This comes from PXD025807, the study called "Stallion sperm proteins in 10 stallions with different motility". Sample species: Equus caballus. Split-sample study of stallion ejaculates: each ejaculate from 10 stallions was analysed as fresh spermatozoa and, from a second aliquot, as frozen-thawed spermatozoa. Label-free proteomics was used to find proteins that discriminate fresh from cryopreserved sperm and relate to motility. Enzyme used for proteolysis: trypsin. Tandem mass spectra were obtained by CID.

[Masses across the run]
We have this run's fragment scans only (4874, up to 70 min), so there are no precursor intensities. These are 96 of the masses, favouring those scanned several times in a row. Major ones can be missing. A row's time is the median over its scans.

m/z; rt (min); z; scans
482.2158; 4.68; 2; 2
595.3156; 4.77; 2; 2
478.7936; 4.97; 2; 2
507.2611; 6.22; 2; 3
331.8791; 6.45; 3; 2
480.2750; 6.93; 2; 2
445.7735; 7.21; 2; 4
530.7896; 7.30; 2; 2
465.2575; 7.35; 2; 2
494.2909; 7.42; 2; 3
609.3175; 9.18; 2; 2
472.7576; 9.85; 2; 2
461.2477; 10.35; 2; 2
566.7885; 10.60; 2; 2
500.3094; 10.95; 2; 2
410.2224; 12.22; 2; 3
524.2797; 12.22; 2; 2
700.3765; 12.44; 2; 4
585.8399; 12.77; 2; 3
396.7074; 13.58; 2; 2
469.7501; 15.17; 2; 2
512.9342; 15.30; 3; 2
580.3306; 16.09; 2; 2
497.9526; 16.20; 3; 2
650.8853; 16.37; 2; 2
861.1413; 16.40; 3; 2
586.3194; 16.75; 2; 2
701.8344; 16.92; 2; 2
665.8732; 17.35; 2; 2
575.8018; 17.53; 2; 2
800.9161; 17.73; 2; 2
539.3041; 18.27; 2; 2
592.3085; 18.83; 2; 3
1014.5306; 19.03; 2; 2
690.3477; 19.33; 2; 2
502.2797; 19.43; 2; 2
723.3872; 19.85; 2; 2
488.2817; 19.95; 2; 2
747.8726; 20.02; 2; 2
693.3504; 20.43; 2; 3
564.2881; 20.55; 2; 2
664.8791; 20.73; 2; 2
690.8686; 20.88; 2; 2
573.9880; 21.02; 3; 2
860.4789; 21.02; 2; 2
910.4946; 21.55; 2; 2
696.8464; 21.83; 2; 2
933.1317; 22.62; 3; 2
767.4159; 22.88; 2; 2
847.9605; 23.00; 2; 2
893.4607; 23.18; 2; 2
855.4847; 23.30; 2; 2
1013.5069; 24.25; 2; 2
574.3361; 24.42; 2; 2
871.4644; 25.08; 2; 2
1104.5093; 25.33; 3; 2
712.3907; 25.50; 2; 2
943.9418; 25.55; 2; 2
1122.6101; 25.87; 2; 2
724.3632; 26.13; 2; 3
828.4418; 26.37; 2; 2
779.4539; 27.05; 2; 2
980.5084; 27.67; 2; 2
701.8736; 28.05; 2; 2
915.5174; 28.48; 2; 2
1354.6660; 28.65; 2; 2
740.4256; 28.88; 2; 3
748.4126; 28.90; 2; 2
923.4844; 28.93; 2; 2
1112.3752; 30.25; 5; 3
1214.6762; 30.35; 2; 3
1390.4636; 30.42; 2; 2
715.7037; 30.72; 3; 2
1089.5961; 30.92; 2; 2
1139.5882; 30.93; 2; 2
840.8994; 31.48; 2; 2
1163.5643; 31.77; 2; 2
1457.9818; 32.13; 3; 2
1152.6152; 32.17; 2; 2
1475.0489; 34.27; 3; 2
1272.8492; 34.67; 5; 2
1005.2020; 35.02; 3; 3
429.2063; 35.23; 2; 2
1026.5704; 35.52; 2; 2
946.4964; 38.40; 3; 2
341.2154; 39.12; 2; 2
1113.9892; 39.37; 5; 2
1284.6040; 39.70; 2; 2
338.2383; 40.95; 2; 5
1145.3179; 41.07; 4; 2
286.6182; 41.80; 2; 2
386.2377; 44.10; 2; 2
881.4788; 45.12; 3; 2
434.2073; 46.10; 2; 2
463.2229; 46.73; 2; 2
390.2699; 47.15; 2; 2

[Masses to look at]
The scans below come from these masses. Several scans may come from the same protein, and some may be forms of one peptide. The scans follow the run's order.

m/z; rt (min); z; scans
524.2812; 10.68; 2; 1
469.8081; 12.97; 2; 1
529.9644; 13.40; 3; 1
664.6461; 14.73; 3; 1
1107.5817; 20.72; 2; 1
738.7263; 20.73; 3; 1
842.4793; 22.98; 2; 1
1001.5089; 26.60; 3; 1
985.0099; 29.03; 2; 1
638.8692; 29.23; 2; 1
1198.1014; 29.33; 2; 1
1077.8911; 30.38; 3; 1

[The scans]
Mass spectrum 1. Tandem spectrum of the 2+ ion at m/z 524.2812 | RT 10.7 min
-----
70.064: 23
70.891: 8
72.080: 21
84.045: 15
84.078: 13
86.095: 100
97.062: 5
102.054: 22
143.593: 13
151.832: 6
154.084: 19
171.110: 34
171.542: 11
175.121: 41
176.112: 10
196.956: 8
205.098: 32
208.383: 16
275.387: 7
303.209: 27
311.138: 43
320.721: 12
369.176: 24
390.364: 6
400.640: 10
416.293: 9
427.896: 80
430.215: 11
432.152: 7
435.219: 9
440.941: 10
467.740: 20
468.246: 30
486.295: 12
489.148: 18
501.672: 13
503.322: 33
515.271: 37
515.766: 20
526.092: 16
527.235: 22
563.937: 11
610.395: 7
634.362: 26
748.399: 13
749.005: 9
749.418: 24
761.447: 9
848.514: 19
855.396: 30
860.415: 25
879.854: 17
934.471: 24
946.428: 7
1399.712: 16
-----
Suggested sequence: LGENMSLKR
P(correct): 0.99
Competing matches: n/a
Protein: Elongation factor Ts, mitochondrial (TSFM, A0A9L0RM92)
Annotated peaks: 86.10 -> imm(L/I); 175.12 -> y(1); 515.27 -> precursor-H2O++; 171.11 -> b(2); 503.32 -> y(4); 303.21 -> y(2); 634.36 -> y(5); 860.42 -> y(7)-NH3; 934.47 -> y(8); 102.05 -> imm(E); 467.74 -> y(8)++; 515.77 -> precursor-NH3++; 748.40 -> y(6); 486.30 -> y(4)-NH3; 430.22 -> y(7)-H2O++; 416.29 -> y(3)

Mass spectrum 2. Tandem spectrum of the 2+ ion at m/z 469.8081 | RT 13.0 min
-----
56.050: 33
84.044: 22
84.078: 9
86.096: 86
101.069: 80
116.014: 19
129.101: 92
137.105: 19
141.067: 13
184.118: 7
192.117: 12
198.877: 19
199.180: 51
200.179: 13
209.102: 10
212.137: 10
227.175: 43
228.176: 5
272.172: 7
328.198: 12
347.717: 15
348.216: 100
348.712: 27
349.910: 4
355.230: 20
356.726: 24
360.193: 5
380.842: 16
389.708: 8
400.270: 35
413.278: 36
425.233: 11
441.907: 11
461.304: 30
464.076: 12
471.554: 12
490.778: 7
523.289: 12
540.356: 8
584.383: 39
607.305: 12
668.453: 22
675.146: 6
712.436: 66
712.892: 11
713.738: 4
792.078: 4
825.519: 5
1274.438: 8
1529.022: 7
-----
Suggested sequence: ILQLAKPR
P(correct): 0.95
Competing matches: n/a
Protein: Sperm microtubule associated protein 2 (SPMAP2, A0A9L0SD37)
Annotated peaks: 348.22 -> y(6)-NH3++; 86.10 -> imm(L/I); 101.07 -> imm(Q); 712.44 -> y(6); 199.18 -> a(2); 227.18 -> b(2); 584.38 -> y(5); 400.27 -> y(3); 461.30 -> precursor-NH3++; 356.73 -> y(6)++; 84.04 -> imm(Q-NH3); 355.23 -> b(3); 272.17 -> y(2); 825.52 -> y(7)

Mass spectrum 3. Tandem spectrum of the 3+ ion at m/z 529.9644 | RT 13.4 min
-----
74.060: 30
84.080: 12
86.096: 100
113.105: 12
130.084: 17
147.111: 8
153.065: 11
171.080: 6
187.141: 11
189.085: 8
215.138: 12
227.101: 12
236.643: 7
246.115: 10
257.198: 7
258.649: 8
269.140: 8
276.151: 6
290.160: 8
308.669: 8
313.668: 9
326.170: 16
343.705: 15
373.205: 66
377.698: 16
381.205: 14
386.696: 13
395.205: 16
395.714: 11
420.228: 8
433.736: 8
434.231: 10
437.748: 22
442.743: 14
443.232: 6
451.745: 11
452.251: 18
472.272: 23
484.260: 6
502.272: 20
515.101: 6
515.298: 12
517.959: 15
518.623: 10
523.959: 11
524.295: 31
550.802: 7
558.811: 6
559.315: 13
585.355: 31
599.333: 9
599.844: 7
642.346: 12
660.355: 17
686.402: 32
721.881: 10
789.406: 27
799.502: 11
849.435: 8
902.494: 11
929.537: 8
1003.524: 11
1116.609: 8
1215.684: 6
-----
Suggested sequence: KKNTSTELTIVPEK
P(correct): 0.99
Competing matches: n/a
Protein: LRRC37A/B like protein 1 C-terminal domain-containing protein (LOC100063851, A0A9L0T5T2)
Annotated peaks: 86.10 -> imm(L/I); 373.21 -> y(3); 686.40 -> y(6); 524.30 -> precursor-NH3+++; 585.36 -> y(5); 74.06 -> y(1)++; 789.41 -> b(7); 472.27 -> y(4); 502.27 -> b(9)++; 660.36 -> b(6); 130.08 -> y(1)-NH3; 326.17 -> internal VPE; 395.21 -> b(7)++; 343.71 -> y(6)++; 442.74 -> b(8)-H2O++; 559.32 -> b(5); 386.70 -> b(7)-NH3++; 642.35 -> b(6)-H2O; 227.10 -> internal PE; 84.08 -> imm(K-NH3); 515.30 -> y(9)++; 215.14 -> internal LT; 902.49 -> b(8); 451.75 -> b(8)++; 187.14 -> internal LT-CO; 523.96 -> precursor-H2O+++; 1003.52 -> b(9); 799.50 -> y(7); 721.88 -> y(13)-NH3++; 599.33 -> b(11)-H2O++; 189.09 -> internal TS; 1116.61 -> b(10); 147.11 -> y(1); 257.20 -> b(2); 599.84 -> b(11)-NH3++; 236.64 -> y(4)++; 558.81 -> b(10)++; 276.15 -> y(2); 443.23 -> b(8)-NH3++; 1215.68 -> b(11)

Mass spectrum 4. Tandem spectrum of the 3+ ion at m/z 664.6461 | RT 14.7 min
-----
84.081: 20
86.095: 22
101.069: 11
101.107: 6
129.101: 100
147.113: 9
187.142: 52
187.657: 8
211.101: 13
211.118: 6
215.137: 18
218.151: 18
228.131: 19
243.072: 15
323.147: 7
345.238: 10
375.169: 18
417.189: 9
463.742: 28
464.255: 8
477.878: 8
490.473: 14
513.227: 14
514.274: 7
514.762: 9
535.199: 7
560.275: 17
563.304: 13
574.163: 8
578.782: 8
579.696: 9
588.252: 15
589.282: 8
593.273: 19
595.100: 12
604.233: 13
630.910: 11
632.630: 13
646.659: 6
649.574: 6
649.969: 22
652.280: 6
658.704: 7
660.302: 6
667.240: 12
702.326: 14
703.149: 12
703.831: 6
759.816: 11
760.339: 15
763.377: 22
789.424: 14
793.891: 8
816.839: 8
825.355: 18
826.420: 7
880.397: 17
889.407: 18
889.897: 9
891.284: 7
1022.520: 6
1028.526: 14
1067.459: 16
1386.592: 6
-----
Suggested sequence: TLKMDC(+57.02)SETHVQLAC(+57.02)AK
P(correct): 0.99
Competing matches: n/a
Protein: LRRC37A/B like protein 1 C-terminal domain-containing protein (LOC100063851, A0A9L0T5T2)
Annotated peaks: 129.10 -> y(1)-H2O; 187.14 -> a(2); 463.74 -> y(8)++; 86.10 -> imm(L/I); 84.08 -> imm(K-NH3); 593.27 -> y(15)+++; 215.14 -> b(2); 375.17 -> b(6)++; 825.36 -> y(14)++; 889.41 -> y(15)++; 218.15 -> y(2); 880.40 -> y(15)-H2O++; 702.33 -> y(12)++; 789.42 -> y(7); 147.11 -> y(1); 578.78 -> y(10)++; 816.84 -> y(14)-NH3++; 514.27 -> y(9)++; 535.20 -> internal KMDC(+57.02); 101.11 -> imm(K); 1386.59 -> y(12)-NH3

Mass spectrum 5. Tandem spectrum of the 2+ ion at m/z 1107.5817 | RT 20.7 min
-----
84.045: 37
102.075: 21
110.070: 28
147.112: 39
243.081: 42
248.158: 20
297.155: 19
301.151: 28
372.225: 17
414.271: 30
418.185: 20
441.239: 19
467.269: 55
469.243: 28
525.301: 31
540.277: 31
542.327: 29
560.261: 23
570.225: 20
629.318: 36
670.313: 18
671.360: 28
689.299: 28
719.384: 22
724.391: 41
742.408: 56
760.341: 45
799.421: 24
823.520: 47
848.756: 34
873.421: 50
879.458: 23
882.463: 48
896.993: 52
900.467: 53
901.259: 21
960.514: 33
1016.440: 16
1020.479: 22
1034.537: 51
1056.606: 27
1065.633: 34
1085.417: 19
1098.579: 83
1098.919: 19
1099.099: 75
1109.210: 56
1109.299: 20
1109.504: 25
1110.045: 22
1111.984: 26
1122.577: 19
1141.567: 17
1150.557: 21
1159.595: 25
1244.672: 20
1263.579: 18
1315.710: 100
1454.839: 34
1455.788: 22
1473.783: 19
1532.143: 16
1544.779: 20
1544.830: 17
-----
Suggested sequence: FFQHEALFENKPLAQGPLK
P(correct): 0.99
Competing matches: n/a
Protein: 5'-nucleotidase, cytosolic IB (NT5C1B, F7AJ59)
Annotated peaks: 1098.58 -> precursor-H2O++; 1034.54 -> b(18)++; 873.42 -> b(7); 760.34 -> b(6); 147.11 -> y(1); 84.05 -> imm(E-H2O); 1454.84 -> y(13); 1065.63 -> y(10); 960.51 -> y(17)++; 525.30 -> y(5)-NH3; 414.27 -> y(4); 542.33 -> y(5); 689.30 -> b(5); 110.07 -> imm(H); 560.26 -> b(4); 1020.48 -> b(8); 1263.58 -> b(10)
Further peaks fit a co-eluting peptide: GAATSVAIAGTATSPAAGAVSLAATK (2+, m/z 1108.10): 248.16 -> y(2); 301.15 -> b(4); 742.41 -> b(9); 1056.61 -> y(12); 1159.60 -> b(14); 1244.67 -> y(14); 1315.71 -> y(15); 1473.78 -> y(17); 1544.83 -> y(18)

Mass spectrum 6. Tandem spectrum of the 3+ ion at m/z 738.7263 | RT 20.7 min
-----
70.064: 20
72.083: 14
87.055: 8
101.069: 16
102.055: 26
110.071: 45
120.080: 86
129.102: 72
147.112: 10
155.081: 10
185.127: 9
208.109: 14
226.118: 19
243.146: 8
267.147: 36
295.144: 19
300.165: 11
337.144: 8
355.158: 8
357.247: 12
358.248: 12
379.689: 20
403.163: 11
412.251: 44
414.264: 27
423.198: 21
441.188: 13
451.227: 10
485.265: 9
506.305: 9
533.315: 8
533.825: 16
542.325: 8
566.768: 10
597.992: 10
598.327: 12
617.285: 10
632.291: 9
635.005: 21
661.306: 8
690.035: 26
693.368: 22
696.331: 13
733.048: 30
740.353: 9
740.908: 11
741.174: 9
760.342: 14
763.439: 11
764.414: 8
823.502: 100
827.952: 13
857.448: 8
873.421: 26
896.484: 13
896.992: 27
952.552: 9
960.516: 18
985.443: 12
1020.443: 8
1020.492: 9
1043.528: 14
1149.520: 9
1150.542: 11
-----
The same neutral mass as scan 5, in a different charge state and at about the same time. The peaks in common include scan 5's b(6), b(7), b(8), y(1), y(4), y(5) and y(17)++.
Suggested sequence: FFQHEALFENKPLAQGPLK
P(correct): 0.99
Competing matches: n/a
Protein: 5'-nucleotidase, cytosolic IB (NT5C1B, F7AJ59)
Annotated peaks: 823.50 -> y(8); 120.08 -> imm(F); 129.10 -> y(1)-H2O; 110.07 -> imm(H); 412.25 -> y(8)++; 267.15 -> a(2); 733.05 -> precursor-NH3+++; 414.26 -> y(4); 896.99 -> y(16)++ isotope; 873.42 -> b(7); 102.06 -> imm(E); 423.20 -> b(3); 70.06 -> imm(P); 295.14 -> b(2); 960.52 -> y(17)++; 101.07 -> imm(Q); 760.34 -> b(6); 827.95 -> y(15)++; 696.33 -> b(11)++; 896.48 -> y(16)++; 357.25 -> y(3); 598.33 -> y(16)+++ isotope; 763.44 -> y(14)++; 147.11 -> y(1); 566.77 -> b(9)-NH3++; 597.99 -> y(16)+++; 155.08 -> internal GP; 451.23 -> internal HEAL; 1149.52 -> b(9); 632.29 -> b(10)++; 1020.49 -> b(8); 185.13 -> internal AL; 542.33 -> y(5); 533.32 -> y(10)++; 243.15 -> internal NK; 87.06 -> imm(N)

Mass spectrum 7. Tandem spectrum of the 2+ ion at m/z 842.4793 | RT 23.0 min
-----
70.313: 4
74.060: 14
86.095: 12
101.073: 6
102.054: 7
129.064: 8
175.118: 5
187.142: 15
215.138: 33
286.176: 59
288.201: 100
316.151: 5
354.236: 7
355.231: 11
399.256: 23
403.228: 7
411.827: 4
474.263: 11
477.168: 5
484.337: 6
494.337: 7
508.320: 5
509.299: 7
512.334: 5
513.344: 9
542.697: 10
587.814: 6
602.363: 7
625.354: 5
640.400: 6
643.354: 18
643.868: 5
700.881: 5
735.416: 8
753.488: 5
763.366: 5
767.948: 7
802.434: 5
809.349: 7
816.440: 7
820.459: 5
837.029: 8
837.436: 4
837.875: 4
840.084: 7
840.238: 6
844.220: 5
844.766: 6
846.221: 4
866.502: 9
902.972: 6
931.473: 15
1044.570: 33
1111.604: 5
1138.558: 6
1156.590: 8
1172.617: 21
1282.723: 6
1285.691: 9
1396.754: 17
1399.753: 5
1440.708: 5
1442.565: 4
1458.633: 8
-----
Suggested sequence: TLAILQIEAEKADLR
P(correct): 0.99
Competing matches: n/a
Protein: NADH dehydrogenase [ubiquinone] 1 beta subcomplex subunit 5, mitochondrial (NDUFB5, F7CB31)
Annotated peaks: 288.20 -> y(2); 286.18 -> b(3); 1044.57 -> y(9); 215.14 -> b(2); 399.26 -> b(4); 1172.62 -> y(10); 643.35 -> y(11)++; 1396.75 -> b(13); 187.14 -> a(2); 931.47 -> y(8); 74.06 -> a(1); 86.10 -> imm(L/I); 355.23 -> internal ILQ; 474.26 -> y(4); 1285.69 -> y(11); 735.42 -> y(13)++; 102.05 -> imm(E); 403.23 -> y(3); 494.34 -> b(5)-H2O; 602.36 -> y(5); 640.40 -> b(6); 175.12 -> y(1); 802.43 -> y(7); 512.33 -> b(5); 753.49 -> b(7)

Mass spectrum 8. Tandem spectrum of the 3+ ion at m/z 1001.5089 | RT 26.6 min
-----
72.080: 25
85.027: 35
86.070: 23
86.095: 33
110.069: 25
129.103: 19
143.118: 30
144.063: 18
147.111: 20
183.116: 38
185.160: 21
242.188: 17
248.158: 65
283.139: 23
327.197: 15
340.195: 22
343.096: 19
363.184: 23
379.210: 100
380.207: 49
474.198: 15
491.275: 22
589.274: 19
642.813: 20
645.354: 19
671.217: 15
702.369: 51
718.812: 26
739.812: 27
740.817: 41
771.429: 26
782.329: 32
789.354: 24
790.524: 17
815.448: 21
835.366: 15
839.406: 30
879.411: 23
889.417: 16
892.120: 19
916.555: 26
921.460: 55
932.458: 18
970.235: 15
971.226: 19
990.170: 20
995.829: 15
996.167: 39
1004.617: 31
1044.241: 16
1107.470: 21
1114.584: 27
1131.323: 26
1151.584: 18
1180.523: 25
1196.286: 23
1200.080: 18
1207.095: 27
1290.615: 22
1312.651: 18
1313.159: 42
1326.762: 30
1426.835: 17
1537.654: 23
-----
Suggested sequence: LQHPQTFYC(+57.02)TSDVVVIADILGPGKDTK
P(correct): 0.90
Competing matches: n/a
Protein: NTR domain-containing protein (A0A3Q2H1I2)
Annotated peaks: 379.21 -> b(3); 248.16 -> y(2); 702.37 -> y(7); 1313.16 -> y(24)++ isotope; 996.17 -> precursor-NH3+++ isotope; 86.10 -> imm(L/I); 1326.76 -> y(13); 739.81 -> b(12)++; 1114.58 -> y(11); 72.08 -> imm(V); 110.07 -> imm(H); 789.35 -> b(13)++; 363.18 -> y(3); 879.41 -> b(15)-H2O++; 491.28 -> y(4); 340.20 -> internal GPGK; 815.45 -> y(8); 147.11 -> y(1); 645.35 -> y(6); 129.10 -> y(1)-H2O; 1200.08 -> y(22)++; 1312.65 -> y(24)++; 995.83 -> precursor-NH3+++

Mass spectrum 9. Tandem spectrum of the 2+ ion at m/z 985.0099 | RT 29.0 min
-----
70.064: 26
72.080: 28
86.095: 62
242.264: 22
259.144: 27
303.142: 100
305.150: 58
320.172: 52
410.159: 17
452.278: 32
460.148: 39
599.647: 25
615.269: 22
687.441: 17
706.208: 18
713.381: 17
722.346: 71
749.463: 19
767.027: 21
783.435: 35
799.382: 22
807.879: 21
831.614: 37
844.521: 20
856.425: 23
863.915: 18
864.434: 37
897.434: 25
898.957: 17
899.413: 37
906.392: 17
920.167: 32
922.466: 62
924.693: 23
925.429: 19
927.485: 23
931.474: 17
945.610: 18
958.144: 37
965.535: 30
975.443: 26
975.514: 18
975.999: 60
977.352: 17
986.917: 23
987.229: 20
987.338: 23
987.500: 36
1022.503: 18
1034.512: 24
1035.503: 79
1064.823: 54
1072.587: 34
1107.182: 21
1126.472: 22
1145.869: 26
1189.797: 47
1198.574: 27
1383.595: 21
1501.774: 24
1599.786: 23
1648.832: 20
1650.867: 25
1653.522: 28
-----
Suggested sequence: no reliable match

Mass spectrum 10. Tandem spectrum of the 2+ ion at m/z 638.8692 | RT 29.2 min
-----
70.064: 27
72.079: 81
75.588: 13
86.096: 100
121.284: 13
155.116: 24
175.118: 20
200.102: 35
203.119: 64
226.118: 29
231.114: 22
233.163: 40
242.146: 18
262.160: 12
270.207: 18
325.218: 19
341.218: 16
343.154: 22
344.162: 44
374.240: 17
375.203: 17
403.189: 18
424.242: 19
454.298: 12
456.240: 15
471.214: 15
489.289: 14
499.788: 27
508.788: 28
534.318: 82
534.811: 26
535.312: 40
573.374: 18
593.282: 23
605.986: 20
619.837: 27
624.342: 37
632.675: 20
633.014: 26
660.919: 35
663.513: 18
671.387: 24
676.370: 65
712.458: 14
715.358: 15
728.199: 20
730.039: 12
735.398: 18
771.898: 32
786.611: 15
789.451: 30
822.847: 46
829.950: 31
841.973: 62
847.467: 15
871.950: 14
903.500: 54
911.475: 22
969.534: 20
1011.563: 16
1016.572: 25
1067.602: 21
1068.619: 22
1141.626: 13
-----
Suggested sequence: FILNLPAFSVR
P(correct): 0.99
Competing matches: n/a
Protein: Proteasome subunit beta (PSMB2, F6WL01)
Annotated peaks: 86.10 -> imm(L/I); 72.08 -> imm(V); 676.37 -> y(6); 903.50 -> y(8); 233.16 -> a(2); 789.45 -> y(7); 508.79 -> y(9)++; 499.79 -> y(9)-H2O++; 70.06 -> imm(P); 1016.57 -> y(9); 175.12 -> y(1); 374.24 -> b(3); 454.30 -> internal ILNL

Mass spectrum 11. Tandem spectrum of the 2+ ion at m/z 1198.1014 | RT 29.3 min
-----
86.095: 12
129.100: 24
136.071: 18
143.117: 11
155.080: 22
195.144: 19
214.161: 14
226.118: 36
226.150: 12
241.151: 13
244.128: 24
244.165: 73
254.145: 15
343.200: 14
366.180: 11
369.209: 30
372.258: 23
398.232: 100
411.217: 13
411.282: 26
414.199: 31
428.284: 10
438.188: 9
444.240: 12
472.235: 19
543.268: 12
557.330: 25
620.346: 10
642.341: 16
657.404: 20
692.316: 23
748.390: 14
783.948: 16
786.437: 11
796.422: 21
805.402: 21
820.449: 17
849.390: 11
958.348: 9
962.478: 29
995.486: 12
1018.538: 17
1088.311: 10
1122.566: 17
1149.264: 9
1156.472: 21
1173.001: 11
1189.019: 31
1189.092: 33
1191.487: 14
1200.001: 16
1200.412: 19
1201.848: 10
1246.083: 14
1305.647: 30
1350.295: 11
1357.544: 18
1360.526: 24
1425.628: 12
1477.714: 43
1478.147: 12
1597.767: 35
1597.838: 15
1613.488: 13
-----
Suggested sequence: ATAVELGYLTAEQFDEWVKPK
P(correct): 0.99
Competing matches: n/a
Protein: Fumarate hydratase, mitochondrial (FH, A0A9L0TAV2)
Annotated peaks: 244.17 -> y(2); 1477.71 -> y(12); 226.12 -> b(3)-H2O; 1189.09 -> precursor-H2O++; 1305.65 -> y(10); 962.48 -> y(16)++; 244.13 -> b(3); 129.10 -> y(1)-H2O; 372.26 -> y(3); 155.08 -> b(2)-H2O; 805.40 -> b(8); 657.40 -> y(5); 472.24 -> b(5); 642.34 -> b(7); 343.20 -> b(4); 444.24 -> a(5); 86.10 -> imm(L/I); 786.44 -> y(6)

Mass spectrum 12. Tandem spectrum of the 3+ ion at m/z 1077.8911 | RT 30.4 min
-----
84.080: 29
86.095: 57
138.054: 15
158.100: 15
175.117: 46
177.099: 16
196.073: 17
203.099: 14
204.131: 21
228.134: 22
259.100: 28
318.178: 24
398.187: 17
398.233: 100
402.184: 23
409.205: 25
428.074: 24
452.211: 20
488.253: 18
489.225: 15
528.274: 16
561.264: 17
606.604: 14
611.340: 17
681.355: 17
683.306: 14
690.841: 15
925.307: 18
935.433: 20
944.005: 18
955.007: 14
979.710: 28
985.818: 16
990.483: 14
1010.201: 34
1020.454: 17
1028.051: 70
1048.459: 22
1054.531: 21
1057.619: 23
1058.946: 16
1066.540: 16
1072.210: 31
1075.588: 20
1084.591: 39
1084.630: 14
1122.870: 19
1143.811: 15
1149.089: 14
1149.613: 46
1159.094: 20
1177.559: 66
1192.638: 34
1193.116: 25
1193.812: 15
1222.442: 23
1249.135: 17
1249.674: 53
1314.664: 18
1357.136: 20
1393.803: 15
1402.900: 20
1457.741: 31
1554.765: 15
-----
Suggested sequence: GFLNSSELSELPAGPETEGFLKDQLALAIGK
P(correct): 0.60
Competing matches: something unlisted (prob. 0.40)
Protein: Elongation factor Ts, mitochondrial (TSFM, A0A9L0RM92), if the peptide is right
Annotated peaks: 1028.05 -> y(20)++; 1177.56 -> b(11); 86.10 -> imm(L/I); 1084.59 -> y(21)++; 1192.64 -> y(23)++; 1457.74 -> y(28)++; 1072.21 -> precursor-NH3+++; 84.08 -> imm(K-NH3); 318.18 -> b(3); 204.13 -> y(2); 935.43 -> b(9); 1075.59 -> y(21)-H2O++; 452.21 -> internal PAGPE; 944.01 -> y(18)++; 177.10 -> a(2)

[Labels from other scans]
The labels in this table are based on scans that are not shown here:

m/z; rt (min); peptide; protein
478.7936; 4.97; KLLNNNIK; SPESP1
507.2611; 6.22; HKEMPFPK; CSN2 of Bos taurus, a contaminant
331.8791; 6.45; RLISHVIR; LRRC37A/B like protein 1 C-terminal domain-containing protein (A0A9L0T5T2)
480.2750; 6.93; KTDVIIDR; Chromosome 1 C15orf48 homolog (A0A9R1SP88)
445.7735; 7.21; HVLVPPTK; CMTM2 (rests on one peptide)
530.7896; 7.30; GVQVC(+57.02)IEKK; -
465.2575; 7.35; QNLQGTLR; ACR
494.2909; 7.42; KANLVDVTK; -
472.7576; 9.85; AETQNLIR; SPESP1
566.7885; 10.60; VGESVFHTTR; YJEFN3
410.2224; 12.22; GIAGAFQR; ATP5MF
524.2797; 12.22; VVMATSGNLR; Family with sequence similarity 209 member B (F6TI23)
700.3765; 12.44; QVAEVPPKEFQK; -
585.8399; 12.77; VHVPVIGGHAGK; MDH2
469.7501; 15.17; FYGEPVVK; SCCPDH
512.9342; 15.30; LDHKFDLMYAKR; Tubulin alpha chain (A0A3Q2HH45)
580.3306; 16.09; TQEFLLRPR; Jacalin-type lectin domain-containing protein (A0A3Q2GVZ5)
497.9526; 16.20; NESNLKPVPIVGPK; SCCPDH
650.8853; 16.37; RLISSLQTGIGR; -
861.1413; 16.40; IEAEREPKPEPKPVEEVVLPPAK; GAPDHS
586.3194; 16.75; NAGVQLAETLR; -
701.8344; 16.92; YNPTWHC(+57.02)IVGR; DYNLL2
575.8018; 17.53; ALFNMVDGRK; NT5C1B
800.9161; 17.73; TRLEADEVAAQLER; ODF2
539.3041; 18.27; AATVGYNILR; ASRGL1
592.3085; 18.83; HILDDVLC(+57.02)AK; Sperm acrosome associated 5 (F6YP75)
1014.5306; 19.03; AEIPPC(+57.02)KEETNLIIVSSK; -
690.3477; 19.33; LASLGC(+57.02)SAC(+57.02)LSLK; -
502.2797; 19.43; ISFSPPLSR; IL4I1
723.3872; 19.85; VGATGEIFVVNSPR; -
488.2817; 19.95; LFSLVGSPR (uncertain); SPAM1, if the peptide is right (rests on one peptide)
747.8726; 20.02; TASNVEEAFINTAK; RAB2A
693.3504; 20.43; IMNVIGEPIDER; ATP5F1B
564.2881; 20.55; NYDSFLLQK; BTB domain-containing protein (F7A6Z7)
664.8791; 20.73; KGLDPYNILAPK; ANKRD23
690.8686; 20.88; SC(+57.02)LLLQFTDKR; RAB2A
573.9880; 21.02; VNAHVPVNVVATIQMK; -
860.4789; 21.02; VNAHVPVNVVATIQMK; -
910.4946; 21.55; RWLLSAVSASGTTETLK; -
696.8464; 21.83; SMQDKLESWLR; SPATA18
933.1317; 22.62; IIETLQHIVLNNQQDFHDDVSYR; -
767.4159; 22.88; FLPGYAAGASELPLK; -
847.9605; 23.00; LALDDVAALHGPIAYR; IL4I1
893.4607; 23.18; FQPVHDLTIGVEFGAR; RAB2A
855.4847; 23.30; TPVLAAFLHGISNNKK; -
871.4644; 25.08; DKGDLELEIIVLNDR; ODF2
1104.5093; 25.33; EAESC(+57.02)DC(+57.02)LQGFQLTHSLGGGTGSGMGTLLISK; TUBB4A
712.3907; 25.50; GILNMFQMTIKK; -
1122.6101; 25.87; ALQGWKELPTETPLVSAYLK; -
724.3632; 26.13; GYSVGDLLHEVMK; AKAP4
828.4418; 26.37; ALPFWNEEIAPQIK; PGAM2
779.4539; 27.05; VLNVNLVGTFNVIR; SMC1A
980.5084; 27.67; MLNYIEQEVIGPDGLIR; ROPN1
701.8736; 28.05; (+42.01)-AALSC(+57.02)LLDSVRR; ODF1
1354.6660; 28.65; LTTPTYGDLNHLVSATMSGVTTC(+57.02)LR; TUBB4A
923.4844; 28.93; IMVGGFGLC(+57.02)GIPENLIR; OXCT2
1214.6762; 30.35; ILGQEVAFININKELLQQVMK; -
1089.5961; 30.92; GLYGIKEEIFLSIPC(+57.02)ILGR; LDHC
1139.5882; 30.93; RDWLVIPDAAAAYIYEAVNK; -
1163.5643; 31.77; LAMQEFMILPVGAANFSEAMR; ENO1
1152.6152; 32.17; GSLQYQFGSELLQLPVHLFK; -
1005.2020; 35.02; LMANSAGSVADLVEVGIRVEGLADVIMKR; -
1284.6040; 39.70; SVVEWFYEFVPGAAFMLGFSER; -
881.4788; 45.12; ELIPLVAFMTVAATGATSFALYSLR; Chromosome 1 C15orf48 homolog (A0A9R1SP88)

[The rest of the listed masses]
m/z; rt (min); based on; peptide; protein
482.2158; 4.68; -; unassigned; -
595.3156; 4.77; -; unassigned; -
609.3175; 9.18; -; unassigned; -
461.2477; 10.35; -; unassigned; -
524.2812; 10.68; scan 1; LGENMSLKR; TSFM
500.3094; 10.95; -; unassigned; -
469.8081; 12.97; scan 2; ILQLAKPR; SPMAP2
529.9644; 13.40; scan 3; KKNTSTELTIVPEK; LRRC37A/B like protein 1 C-terminal domain-containing protein (A0A9L0T5T2)
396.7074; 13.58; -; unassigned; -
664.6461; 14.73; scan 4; TLKMDC(+57.02)SETHVQLAC(+57.02)AK; LRRC37A/B like protein 1 C-terminal domain-containing protein (A0A9L0T5T2)
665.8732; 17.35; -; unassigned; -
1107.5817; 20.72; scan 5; FFQHEALFENKPLAQGPLK; NT5C1B
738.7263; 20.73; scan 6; FFQHEALFENKPLAQGPLK; NT5C1B
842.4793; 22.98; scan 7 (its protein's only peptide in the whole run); TLAILQIEAEKADLR; NDUFB5 (rests on one peptide)
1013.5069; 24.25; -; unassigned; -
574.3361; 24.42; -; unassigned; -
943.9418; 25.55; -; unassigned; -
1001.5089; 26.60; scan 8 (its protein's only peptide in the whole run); LQHPQTFYC(+57.02)TSDVVVIADILGPGKDTK; NTR domain-containing protein (A0A3Q2H1I2) (rests on one peptide)
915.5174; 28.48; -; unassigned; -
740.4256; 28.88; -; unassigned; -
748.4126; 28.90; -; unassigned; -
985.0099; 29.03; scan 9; unassigned; -
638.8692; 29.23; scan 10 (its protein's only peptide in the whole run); FILNLPAFSVR; PSMB2 (rests on one peptide)
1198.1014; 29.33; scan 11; ATAVELGYLTAEQFDEWVKPK; Fumarate hydratase, mitochondrial (A0A9L0TAV2)
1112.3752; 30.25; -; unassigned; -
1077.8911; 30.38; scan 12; GFLNSSELSELPAGPETEGFLKDQLALAIGK (uncertain); TSFM, if the peptide is right
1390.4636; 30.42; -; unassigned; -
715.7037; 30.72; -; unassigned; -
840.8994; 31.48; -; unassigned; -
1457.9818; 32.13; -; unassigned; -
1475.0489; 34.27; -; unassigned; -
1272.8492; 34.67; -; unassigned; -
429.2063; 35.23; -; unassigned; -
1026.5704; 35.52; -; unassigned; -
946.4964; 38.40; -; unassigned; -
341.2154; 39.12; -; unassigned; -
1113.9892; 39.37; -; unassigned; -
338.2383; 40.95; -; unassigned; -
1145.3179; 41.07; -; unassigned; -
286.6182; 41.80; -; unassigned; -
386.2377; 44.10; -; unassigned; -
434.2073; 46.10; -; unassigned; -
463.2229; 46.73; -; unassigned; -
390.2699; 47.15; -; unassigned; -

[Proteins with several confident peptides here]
- Scans 3 and 4: 2 peptides of LRRC37A/B like protein 1 C-terminal domain-containing protein (LOC100063851, A0A9L0T5T2). These scans cover residues 1330-1343 and 1843-1859 of its 2060 residues.